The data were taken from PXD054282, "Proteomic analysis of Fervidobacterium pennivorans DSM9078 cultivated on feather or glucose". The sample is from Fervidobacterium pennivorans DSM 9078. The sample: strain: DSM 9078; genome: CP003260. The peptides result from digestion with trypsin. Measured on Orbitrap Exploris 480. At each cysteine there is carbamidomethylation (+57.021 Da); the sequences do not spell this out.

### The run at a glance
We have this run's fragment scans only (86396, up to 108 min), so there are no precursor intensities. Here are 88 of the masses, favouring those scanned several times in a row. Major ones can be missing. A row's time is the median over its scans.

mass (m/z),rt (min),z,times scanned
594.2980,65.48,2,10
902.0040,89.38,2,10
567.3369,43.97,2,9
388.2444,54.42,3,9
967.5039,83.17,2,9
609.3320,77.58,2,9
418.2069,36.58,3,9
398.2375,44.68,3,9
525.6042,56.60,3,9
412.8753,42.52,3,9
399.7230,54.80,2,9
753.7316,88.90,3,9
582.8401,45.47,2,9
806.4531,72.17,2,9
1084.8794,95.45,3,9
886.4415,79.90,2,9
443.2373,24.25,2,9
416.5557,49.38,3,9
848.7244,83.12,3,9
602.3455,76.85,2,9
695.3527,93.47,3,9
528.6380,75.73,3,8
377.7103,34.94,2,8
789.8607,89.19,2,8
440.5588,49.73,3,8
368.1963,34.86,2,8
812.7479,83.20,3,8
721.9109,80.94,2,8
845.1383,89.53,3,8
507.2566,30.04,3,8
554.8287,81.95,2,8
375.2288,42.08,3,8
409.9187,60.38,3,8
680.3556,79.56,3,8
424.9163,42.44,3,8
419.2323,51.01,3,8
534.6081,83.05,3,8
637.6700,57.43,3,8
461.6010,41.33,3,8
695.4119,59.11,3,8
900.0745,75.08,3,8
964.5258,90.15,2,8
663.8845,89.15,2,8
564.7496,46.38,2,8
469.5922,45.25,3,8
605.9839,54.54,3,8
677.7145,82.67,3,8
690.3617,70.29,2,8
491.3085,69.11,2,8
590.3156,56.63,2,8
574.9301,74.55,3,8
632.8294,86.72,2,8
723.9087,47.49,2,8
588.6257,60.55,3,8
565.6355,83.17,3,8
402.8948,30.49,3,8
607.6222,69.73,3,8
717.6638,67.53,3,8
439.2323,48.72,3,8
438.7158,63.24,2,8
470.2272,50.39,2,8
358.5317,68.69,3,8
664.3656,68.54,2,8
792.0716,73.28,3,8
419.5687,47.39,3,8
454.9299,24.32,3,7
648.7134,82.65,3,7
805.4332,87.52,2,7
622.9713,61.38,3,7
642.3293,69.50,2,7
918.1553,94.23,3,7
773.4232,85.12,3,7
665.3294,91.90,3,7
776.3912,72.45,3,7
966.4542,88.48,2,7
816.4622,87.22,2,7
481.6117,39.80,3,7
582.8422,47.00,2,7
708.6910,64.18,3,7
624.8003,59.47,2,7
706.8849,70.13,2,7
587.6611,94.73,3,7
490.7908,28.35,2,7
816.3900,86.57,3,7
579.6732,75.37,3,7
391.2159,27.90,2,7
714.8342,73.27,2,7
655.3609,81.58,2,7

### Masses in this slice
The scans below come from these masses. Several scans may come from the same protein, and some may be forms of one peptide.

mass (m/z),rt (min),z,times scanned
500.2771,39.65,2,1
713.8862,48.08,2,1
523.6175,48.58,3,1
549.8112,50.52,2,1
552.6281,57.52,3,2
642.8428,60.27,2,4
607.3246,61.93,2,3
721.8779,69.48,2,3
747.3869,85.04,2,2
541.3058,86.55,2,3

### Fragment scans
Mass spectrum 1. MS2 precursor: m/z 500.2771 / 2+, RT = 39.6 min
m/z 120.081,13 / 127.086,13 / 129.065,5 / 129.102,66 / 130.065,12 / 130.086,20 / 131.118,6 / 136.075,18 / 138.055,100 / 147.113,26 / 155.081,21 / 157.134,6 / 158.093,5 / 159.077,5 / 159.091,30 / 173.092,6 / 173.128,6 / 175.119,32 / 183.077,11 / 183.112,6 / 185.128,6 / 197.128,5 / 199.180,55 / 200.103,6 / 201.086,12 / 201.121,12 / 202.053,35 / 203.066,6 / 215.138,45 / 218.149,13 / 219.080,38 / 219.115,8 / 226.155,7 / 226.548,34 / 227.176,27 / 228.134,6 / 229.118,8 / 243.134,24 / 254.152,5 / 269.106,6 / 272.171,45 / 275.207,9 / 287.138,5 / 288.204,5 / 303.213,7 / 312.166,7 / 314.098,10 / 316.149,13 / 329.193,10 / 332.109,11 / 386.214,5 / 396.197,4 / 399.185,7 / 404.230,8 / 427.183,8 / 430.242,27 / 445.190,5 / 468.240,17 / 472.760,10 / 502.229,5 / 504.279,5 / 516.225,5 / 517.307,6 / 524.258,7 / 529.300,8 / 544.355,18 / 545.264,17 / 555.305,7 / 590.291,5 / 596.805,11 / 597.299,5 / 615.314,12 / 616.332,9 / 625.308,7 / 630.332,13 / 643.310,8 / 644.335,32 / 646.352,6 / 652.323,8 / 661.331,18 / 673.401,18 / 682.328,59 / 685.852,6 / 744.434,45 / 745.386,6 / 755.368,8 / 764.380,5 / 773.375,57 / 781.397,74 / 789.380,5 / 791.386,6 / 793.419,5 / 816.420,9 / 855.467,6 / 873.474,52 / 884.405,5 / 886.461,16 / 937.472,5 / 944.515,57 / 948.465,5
Matches:
- ILEVDTPGR (99%)
From: DUF3798 domain-containing protein (Ferpe_1690, H9UE05)
Identified fragments:
175.12 y1
329.19 y3
430.24 y4
545.26 y5
644.34 y6
773.38 y7
886.46 y8
227.18 b2
158.09 y1-NH3
312.17 y3-NH3
755.37 y7-H2O
199.18 a2

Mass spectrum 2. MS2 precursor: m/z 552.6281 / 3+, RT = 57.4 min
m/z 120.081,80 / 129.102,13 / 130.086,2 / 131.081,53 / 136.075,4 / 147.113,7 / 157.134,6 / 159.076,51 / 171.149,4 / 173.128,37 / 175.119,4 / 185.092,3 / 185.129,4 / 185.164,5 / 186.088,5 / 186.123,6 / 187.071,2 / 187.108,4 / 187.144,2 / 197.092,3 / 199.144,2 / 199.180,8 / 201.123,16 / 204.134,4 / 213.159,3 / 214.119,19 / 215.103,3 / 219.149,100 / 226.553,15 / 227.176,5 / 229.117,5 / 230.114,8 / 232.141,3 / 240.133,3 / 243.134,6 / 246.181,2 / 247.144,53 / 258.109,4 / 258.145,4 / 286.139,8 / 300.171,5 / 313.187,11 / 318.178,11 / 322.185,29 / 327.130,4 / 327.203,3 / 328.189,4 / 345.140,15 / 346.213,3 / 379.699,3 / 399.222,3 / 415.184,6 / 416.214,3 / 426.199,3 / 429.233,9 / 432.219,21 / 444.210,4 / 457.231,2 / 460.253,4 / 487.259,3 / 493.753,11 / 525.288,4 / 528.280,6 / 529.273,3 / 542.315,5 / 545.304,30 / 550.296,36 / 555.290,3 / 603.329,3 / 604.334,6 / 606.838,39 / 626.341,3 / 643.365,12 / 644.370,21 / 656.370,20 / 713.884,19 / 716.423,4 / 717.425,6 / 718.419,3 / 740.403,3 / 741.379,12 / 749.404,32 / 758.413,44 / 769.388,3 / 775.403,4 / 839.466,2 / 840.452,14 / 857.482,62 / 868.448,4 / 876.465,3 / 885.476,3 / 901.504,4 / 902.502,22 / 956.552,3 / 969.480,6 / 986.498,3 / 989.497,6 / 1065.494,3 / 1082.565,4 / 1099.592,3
Matches:
- SAADVILEVDTPGRGR (99%)
From: DUF3798 domain-containing protein (Ferpe_1690, H9UE05)
Identified fragments:
175.12 y1
232.14 y2
542.32 y5
643.37 y6
322.19 y6++
379.70 y7++
429.23 y8++
986.50 y9
493.75 y9++
1099.59 y10
550.30 y10++
606.84 y11++
656.37 y12++
713.88 y13++
749.40 y14++
159.08 b2
230.11 b3
345.14 b4
444.21 b5
741.38 b15++
525.29 y5-NH3
626.34 y6-NH3
969.48 y9-NH3
1082.57 y10-NH3
740.40 y14-H2O++
327.13 b4-H2O
426.20 b5-H2O
131.08 a2
416.21 a5
258.11 int. AAD
286.14 int. ADV
328.19 int. DVI
399.22 int. ADVI
457.23 int. LEVD

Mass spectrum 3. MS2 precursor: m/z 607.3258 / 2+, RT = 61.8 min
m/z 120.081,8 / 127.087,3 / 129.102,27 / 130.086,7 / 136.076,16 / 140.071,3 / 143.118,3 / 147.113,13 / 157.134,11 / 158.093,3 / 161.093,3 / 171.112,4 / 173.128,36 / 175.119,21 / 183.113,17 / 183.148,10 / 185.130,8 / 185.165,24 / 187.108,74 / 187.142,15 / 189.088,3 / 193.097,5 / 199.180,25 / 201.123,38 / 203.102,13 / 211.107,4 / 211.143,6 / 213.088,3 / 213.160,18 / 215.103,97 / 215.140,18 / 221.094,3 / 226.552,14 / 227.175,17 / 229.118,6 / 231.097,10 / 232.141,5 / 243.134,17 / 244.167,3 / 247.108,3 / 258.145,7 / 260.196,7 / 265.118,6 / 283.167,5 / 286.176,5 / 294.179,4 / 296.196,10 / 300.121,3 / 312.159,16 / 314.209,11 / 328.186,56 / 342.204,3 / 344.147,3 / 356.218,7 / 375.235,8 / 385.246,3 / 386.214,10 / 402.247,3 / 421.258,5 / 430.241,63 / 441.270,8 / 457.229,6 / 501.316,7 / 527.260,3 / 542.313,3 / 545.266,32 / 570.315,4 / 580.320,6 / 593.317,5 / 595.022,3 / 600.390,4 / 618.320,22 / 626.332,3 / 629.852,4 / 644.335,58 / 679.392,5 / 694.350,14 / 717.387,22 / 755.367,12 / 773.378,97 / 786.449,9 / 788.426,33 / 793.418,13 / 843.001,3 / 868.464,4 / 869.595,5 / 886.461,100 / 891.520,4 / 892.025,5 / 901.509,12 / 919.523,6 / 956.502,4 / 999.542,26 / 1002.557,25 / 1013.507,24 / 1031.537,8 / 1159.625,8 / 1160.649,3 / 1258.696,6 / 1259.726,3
Compared with scan 1, this peptide measures about 214.10 Da heavier. Shared peaks include that scan's y1, y4, y5, y6, y7 and y8. Moved by the same mass: scan 1's b2 to 441.27 (b4 here).
Matches:
- DVILEVDTPGR (99%)
From: DUF3798 domain-containing protein (Ferpe_1690, H9UE05)
Identified fragments:
175.12 y1
232.14 y2
430.24 y4
545.27 y5
644.34 y6
773.38 y7
886.46 y8
999.54 y9
215.10 b2
328.19 b3
441.27 b4
570.32 b5
158.09 y1-NH3
527.26 y5-H2O
755.37 y7-H2O
187.11 a2
185.17 int. VI-CO
199.18 int. IL-CO
201.12 int. EV-CO
211.11 int. EV-H2O
213.16 int. VI
215.14 int. LE-CO
227.18 int. IL
229.12 int. EV
243.13 int. LE
342.20 int. LEV
344.15 int. EVD
356.22 int. ILE
457.23 int. LEVD

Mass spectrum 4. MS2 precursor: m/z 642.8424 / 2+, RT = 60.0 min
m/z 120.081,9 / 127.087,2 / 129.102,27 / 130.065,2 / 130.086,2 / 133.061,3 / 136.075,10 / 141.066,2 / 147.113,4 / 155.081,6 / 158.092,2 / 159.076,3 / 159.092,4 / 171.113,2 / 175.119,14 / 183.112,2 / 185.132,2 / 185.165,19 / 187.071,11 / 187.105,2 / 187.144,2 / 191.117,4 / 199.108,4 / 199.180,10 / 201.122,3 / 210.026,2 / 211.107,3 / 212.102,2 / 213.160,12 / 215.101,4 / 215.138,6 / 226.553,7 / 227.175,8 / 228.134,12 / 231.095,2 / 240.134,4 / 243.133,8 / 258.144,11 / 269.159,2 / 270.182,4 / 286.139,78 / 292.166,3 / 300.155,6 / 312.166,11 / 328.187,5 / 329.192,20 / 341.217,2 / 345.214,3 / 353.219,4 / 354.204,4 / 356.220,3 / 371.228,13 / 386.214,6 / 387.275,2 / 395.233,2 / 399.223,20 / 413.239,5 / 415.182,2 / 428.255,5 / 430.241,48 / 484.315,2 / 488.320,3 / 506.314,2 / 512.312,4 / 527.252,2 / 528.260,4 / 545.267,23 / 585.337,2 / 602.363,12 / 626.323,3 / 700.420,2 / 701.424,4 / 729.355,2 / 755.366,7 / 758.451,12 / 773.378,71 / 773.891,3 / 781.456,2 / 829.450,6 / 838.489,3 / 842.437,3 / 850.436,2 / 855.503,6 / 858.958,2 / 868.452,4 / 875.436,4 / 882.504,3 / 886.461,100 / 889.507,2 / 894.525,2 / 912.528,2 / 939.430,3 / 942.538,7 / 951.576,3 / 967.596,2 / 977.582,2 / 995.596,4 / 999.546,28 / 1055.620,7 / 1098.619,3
Against scan 3, the neutral mass is about 71.03 Da heavier. The peaks in common include scan 3's y1, y4, y5, y7, y8 and y9. Shifted by that mass: that scan's b2 to 286.14 (b3 here), b3 to 399.22 (b4 here), b4 to 512.31 (b5 here).
Matches:
- ADVILEVDTPGR (99%)
From: DUF3798 domain-containing protein (Ferpe_1690, H9UE05)
Identified fragments:
175.12 y1
329.19 y3
430.24 y4
545.27 y5
773.38 y7
886.46 y8
999.55 y9
1098.62 y10
187.07 b2
286.14 b3
399.22 b4
512.31 b5
158.09 y1-NH3
312.17 y3-NH3
527.25 y5-H2O
626.32 y6-H2O
755.37 y7-H2O
868.45 y8-H2O
159.08 a2
258.14 a3
371.23 a4
484.32 a5
127.09 int. PG-CO
155.08 int. PG
171.11 int. TP-CO
185.17 int. VI-CO
199.11 int. TP
199.18 int. IL-CO
213.16 int. VI
215.10 int. DV
215.14 int. LE-CO
227.18 int. IL
243.13 int. LE
328.19 int. DVI
356.22 int. ILE

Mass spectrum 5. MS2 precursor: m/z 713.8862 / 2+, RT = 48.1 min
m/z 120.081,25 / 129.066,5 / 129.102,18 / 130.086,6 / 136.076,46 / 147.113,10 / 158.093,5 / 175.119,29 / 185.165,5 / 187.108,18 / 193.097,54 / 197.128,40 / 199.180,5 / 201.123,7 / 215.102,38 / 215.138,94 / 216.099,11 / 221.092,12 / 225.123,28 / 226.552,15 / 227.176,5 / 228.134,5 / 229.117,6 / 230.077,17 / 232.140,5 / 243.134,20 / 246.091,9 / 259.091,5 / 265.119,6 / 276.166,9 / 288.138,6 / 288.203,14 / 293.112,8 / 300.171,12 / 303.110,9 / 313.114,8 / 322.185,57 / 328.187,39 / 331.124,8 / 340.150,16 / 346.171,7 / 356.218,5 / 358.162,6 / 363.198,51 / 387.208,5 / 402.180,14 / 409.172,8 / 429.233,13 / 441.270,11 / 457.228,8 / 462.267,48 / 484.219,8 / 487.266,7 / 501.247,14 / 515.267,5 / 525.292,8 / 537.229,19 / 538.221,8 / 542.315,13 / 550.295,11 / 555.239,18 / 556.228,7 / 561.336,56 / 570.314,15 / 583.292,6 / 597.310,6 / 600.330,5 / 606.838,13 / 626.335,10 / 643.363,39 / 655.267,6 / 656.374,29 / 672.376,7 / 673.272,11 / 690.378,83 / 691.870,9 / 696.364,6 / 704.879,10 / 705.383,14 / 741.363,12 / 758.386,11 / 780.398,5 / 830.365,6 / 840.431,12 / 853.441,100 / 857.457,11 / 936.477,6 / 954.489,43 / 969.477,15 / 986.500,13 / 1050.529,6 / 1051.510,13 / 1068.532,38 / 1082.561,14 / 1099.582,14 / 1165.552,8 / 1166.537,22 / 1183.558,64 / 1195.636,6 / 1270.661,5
Against scan 3, the neutral mass is about 213.12 Da heavier. The peaks in common include that scan's b2, b3, b4, b5, y1 and y2. Moved by the same mass: scan 3's y4 to 643.36 (y6 here), y5 to 758.39 (y7 here), y6 to 857.46 (y8 here), y7 to 986.50 (y9 here), y8 to 1099.58 (y10 here).
Matches:
- DVILEVDTPGRGR (99%)
From: DUF3798 domain-containing protein (Ferpe_1690, H9UE05)
Identified fragments:
175.12 y1
232.14 y2
542.32 y5
643.36 y6
322.19 y6++
758.39 y7
857.46 y8
429.23 y8++
986.50 y9
1099.58 y10
550.30 y10++
606.84 y11++
656.37 y12++
215.10 b2
328.19 b3
441.27 b4
570.31 b5
1195.64 b11
158.09 y1-NH3
525.29 y5-NH3
626.34 y6-NH3
741.36 y7-NH3
840.43 y8-NH3
969.48 y9-NH3
1082.56 y10-NH3
187.11 a2
704.88 precursor-H2O++
356.22 int. ILE
457.23 int. LEVD
705.38 precursor-H2O++ isotope

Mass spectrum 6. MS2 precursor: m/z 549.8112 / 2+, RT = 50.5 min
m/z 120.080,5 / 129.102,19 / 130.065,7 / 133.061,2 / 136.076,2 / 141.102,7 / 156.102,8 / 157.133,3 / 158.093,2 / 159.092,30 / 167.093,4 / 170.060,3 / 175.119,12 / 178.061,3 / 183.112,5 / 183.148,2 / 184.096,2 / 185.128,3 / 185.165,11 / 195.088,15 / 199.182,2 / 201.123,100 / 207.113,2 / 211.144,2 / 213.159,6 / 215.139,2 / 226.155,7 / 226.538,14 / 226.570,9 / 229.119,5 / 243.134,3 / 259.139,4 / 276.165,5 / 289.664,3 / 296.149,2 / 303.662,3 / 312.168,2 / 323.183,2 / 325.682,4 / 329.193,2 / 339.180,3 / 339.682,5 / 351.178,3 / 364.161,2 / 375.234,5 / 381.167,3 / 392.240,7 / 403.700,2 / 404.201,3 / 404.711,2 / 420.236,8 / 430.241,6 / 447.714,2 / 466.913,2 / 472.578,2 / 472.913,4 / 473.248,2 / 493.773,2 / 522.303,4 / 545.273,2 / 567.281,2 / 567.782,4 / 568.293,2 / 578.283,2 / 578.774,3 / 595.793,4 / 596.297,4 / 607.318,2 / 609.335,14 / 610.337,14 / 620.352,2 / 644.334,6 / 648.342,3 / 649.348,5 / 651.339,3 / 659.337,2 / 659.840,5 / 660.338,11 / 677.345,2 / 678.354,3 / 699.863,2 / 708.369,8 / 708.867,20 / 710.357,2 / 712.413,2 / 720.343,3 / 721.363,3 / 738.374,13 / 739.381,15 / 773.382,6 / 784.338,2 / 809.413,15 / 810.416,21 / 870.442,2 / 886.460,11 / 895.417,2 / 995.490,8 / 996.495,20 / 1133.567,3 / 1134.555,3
Compared with scan 1, this peptide measures about 99.07 Da heavier. Recurring here: that scan's y1, y3, y4, y6, y7 and y8.
Matches:
- VILEVDTPGR (90%)
From: DUF3798 domain-containing protein (Ferpe_1690, H9UE05)
Identified fragments:
175.12 y1
329.19 y3
430.24 y4
644.33 y6
773.38 y7
886.46 y8
213.16 b2
158.09 y1-NH3
312.17 y3-NH3
185.17 a2

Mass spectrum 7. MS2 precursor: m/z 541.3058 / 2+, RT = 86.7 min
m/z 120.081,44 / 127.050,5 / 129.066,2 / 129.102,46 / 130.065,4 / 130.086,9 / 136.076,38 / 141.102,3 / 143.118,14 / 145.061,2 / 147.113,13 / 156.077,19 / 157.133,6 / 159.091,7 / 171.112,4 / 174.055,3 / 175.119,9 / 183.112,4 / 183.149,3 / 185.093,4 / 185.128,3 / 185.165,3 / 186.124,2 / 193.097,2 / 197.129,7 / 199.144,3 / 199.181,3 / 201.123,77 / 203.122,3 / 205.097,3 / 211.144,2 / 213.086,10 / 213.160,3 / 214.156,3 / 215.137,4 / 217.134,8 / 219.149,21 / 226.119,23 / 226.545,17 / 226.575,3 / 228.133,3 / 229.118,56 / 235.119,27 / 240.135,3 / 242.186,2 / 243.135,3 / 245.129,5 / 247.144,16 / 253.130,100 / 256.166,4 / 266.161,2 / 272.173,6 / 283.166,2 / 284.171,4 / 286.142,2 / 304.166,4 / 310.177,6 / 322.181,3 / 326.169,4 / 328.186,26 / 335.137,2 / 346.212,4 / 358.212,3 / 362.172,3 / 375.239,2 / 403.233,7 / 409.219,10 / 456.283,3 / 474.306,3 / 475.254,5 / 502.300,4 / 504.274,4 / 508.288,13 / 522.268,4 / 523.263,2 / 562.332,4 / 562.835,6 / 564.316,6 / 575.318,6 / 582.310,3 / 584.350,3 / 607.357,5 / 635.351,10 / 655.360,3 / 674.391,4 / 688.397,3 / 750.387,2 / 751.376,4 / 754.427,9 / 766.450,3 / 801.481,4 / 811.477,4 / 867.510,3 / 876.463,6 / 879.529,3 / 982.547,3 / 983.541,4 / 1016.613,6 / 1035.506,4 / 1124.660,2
Matches:
- DIVFVVGVPH (99%)
From: DUF3798 domain-containing protein (Ferpe_1690, H9UE05)
Identified fragments:
156.08 y1
253.13 y2
409.22 y4
508.29 y5
607.36 y6
754.43 y7
229.12 b2
328.19 b3
475.25 b4
235.12 y2-H2O
310.18 b3-H2O
811.48 b8-H2O
201.12 a2
185.17 int. IV-CO
197.13 int. VP
199.14 int. VV
213.16 int. IV
219.15 int. VF-CO
247.14 int. VF
256.17 int. VVG
346.21 int. VFV
403.23 int. FVVG
120.08 F immonium

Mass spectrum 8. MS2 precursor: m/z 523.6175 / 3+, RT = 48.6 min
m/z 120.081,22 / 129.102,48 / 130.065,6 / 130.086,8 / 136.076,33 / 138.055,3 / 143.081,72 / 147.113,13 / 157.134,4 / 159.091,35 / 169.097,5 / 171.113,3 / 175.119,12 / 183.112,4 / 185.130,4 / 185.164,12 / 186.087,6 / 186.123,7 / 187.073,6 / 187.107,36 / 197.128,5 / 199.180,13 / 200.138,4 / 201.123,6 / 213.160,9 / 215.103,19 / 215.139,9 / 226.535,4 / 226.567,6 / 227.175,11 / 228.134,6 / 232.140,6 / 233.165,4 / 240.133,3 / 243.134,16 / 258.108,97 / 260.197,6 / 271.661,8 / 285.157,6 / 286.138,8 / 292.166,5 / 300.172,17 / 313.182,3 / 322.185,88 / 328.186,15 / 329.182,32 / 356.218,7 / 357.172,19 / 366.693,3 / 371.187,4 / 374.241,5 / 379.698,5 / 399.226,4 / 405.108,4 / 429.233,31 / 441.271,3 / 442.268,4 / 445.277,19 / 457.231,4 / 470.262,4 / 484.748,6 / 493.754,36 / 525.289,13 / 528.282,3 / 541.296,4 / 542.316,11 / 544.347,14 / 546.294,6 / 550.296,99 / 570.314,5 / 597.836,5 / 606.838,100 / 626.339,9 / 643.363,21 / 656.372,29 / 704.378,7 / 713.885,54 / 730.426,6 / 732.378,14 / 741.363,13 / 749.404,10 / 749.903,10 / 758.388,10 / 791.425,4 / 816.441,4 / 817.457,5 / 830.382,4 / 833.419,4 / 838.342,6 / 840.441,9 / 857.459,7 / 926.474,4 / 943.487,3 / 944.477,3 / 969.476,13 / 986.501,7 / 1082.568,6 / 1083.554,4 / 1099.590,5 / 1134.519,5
Against scan 2, the neutral mass is about 87.03 Da lighter. The peaks in common include that scan's y9, y9++, y10, y10++, y11++, y12++, y13++ and y14++. Moved by the same mass: scan 2's b3 to 143.08 (b2 here), b4 to 258.11 (b3 here), b5 to 357.17 (b4 here).
Matches:
- AADVILEVDTPGRGR (99%)
From: DUF3798 domain-containing protein (Ferpe_1690, H9UE05)
Identified fragments:
175.12 y1
232.14 y2
542.32 y5
271.66 y5++
643.36 y6
322.19 y6++
758.39 y7
379.70 y7++
857.46 y8
429.23 y8++
986.50 y9
493.75 y9++
1099.59 y10
550.30 y10++
606.84 y11++
656.37 y12++
713.89 y13++
749.40 y14++
143.08 b2
258.11 b3
357.17 b4
470.26 b5
926.47 b9
525.29 y5-NH3
626.34 y6-NH3
313.18 y6-H2O++
741.36 y7-NH3
371.19 y7-NH3++
969.48 y9-NH3
484.75 y9-H2O++
541.30 y10-H2O++
597.84 y11-H2O++
329.18 a4
442.27 a5
185.16 int. VI-CO
187.07 int. AD
187.11 int. DV-CO
199.18 int. IL-CO
213.16 int. VI
215.10 int. DV
215.14 int. LE-CO
227.18 int. IL
243.13 int. LE
286.14 int. ADV
328.19 int. DVI
356.22 int. ILE
399.23 int. ADVI
441.27 int. DVIL
457.23 int. LEVD
749.90 y14++ isotope

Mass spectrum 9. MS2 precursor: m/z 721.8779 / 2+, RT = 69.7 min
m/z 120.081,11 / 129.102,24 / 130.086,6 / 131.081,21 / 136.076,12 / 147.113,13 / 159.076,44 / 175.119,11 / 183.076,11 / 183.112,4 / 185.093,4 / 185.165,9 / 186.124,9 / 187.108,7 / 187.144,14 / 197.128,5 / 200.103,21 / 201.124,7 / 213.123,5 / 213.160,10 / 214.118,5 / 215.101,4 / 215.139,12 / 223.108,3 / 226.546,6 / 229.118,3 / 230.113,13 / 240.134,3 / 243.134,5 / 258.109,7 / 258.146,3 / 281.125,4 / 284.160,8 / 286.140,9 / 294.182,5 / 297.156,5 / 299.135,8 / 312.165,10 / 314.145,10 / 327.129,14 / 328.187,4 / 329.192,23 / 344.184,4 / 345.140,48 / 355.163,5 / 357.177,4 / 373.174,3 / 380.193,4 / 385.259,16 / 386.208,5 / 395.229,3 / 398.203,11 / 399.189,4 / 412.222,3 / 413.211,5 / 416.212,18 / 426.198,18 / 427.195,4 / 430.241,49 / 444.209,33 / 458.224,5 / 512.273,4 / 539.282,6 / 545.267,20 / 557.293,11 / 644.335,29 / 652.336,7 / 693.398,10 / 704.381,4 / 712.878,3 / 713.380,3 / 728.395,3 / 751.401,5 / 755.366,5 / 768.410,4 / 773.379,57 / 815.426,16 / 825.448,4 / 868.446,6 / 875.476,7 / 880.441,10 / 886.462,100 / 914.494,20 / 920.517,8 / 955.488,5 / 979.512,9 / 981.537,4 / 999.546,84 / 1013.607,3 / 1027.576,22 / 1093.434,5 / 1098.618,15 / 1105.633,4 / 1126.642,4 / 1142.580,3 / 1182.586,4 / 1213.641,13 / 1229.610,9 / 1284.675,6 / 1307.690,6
Relative to scan 4, the neutral mass is about 158.07 Da heavier. The peaks in common include scan 4's y1, y3, y4, y5, y7, y8, y9 and y10. Shifted by that mass: scan 4's b2 to 345.14 (b4 here), b3 to 444.21 (b5 here), b4 to 557.29 (b6 here).
Matches:
- SAADVILEVDTPGR (99%)
From: DUF3798 domain-containing protein (Ferpe_1690, H9UE05)
Identified fragments:
175.12 y1
329.19 y3
430.24 y4
545.27 y5
644.34 y6
773.38 y7
886.46 y8
999.55 y9
1098.62 y10
1213.64 y11
1284.68 y12
159.08 b2
230.11 b3
345.14 b4
444.21 b5
557.29 b6
312.17 y3-NH3
413.21 y4-NH3
755.37 y7-H2O
868.45 y8-H2O
981.54 y9-H2O
327.13 b4-H2O
426.20 b5-H2O
539.28 b6-H2O
131.08 a2
416.21 a5
712.88 precursor-H2O++
185.17 int. VI-CO
187.11 int. DV-CO
201.12 int. EV-CO
213.16 int. VI
215.10 int. DV
215.14 int. LE-CO
229.12 int. EV
243.13 int. LE
258.11 int. AAD
286.14 int. ADV
328.19 int. DVI
357.18 int. AADV
713.38 precursor-H2O++ isotope

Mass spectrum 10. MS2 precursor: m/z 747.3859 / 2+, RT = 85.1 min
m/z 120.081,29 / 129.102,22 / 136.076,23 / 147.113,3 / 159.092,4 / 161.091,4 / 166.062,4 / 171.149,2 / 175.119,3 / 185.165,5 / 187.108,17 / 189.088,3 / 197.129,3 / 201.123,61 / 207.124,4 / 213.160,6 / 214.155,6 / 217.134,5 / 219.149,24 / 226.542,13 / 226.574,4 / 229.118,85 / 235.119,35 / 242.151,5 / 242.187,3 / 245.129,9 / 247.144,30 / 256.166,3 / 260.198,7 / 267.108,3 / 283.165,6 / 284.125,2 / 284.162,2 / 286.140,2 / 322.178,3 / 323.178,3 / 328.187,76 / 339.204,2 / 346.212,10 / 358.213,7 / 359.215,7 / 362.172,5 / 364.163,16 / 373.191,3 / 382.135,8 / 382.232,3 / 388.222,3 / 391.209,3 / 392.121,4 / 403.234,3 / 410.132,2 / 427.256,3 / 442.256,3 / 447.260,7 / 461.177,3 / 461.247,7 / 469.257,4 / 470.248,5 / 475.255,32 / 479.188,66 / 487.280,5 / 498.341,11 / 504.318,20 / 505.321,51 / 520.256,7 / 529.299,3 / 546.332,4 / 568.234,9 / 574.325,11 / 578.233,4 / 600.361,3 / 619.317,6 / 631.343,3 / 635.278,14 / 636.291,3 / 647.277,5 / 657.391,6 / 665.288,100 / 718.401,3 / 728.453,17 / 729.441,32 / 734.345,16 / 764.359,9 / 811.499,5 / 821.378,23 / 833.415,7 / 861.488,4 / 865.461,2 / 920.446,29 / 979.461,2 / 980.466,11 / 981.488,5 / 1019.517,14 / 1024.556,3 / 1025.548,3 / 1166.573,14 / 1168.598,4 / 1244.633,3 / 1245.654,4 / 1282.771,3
Relative to scan 7, the neutral mass is about 412.16 Da heavier. Shared peaks include scan 7's b2, b3 and b4. Moved by the same mass: that scan's y1 to 568.23 (y5 here), y2 to 665.29 (y6 here), y4 to 821.38 (y8 here), y5 to 920.45 (y9 here), y6 to 1019.52 (y10 here).
Matches:
- DIVFVVGVPHEDPA (99%)
From: DUF3798 domain-containing protein (Ferpe_1690, H9UE05)
Identified fragments:
187.11 y2
568.23 y5
665.29 y6
764.36 y7
821.38 y8
920.45 y9
1019.52 y10
1166.57 y11
229.12 b2
328.19 b3
475.26 b4
574.33 b5
284.13 y3-H2O
647.28 y6-H2O
201.12 a2
447.26 a4
546.33 a5
185.17 int. IV-CO
197.13 int. VP
207.12 int. PH-CO
213.16 int. IV
219.15 int. VF-CO
235.12 int. PH
247.14 int. VF
256.17 int. VVG
267.11 int. HE
346.21 int. VFV
364.16 int. PHE
382.14 int. HED
391.21 int. GVPH
403.23 int. FVVG
479.19 int. PHED
120.08 F immonium

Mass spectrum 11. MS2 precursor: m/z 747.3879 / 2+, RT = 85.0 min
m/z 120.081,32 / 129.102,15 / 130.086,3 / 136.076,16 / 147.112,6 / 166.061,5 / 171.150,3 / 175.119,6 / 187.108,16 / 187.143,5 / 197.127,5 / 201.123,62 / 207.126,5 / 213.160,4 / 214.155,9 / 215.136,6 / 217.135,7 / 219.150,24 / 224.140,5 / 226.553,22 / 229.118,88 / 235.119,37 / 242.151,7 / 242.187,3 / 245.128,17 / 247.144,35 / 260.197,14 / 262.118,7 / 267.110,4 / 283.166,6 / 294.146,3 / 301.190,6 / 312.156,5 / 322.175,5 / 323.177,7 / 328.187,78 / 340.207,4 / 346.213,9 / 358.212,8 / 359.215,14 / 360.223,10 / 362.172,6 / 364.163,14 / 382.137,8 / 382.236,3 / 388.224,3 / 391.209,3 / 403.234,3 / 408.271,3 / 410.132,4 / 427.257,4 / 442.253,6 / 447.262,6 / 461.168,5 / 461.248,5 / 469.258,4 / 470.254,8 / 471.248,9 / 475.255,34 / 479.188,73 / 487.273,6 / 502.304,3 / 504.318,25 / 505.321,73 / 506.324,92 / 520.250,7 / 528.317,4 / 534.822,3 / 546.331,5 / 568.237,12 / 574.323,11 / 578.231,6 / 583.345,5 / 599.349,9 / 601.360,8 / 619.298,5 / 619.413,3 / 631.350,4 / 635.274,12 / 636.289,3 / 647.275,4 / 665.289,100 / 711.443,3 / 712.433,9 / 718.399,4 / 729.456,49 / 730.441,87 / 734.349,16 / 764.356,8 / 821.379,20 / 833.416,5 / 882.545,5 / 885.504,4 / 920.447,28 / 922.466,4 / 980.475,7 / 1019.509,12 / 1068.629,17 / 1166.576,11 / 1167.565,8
The same precursor as scan 10 and at about the same time. Recurring here: scan 10's y2, y5, y6, y7, y8, y9, y10 and y11.
Matches:
- DIVFVVGVPHEDPA (99%)
From: DUF3798 domain-containing protein (Ferpe_1690, H9UE05)
Identified fragments:
187.11 y2
568.24 y5
665.29 y6
764.36 y7
821.38 y8
920.45 y9
1019.51 y10
1166.58 y11
229.12 b2
328.19 b3
475.26 b4
574.32 b5
647.28 y6-H2O
201.12 a2
447.26 a4
546.33 a5
346.21 int. VFV
364.16 int. PHE
382.14 int. HED
391.21 int. GVPH
403.23 int. FVVG
479.19 int. PHED
120.08 F immonium

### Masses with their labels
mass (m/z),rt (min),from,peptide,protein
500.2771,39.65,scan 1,ILEVDTPGR,DUF3798 domain-containing protein (H9UE05)
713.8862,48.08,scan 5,DVILEVDTPGRGR,DUF3798 domain-containing protein (H9UE05)
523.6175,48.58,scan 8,AADVILEVDTPGRGR,DUF3798 domain-containing protein (H9UE05)
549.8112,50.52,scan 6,VILEVDTPGR,DUF3798 domain-containing protein (H9UE05)
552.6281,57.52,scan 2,SAADVILEVDTPGRGR,DUF3798 domain-containing protein (H9UE05)
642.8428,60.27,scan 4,ADVILEVDTPGR,DUF3798 domain-containing protein (H9UE05)
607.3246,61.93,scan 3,DVILEVDTPGR,DUF3798 domain-containing protein (H9UE05)
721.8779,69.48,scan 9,SAADVILEVDTPGR,DUF3798 domain-containing protein (H9UE05)
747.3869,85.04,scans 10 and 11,DIVFVVGVPHEDPA,DUF3798 domain-containing protein (H9UE05)
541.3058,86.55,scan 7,DIVFVVGVPH,DUF3798 domain-containing protein (H9UE05)

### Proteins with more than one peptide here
- Scans 1, 2, 3, 4, 5, 6, 7, 8, 9, 10 and 11: 10 peptides of DUF3798 domain-containing protein (Ferpe_1690, H9UE05). These scans cover residues 107-120 and 124-139 of its 371 residues.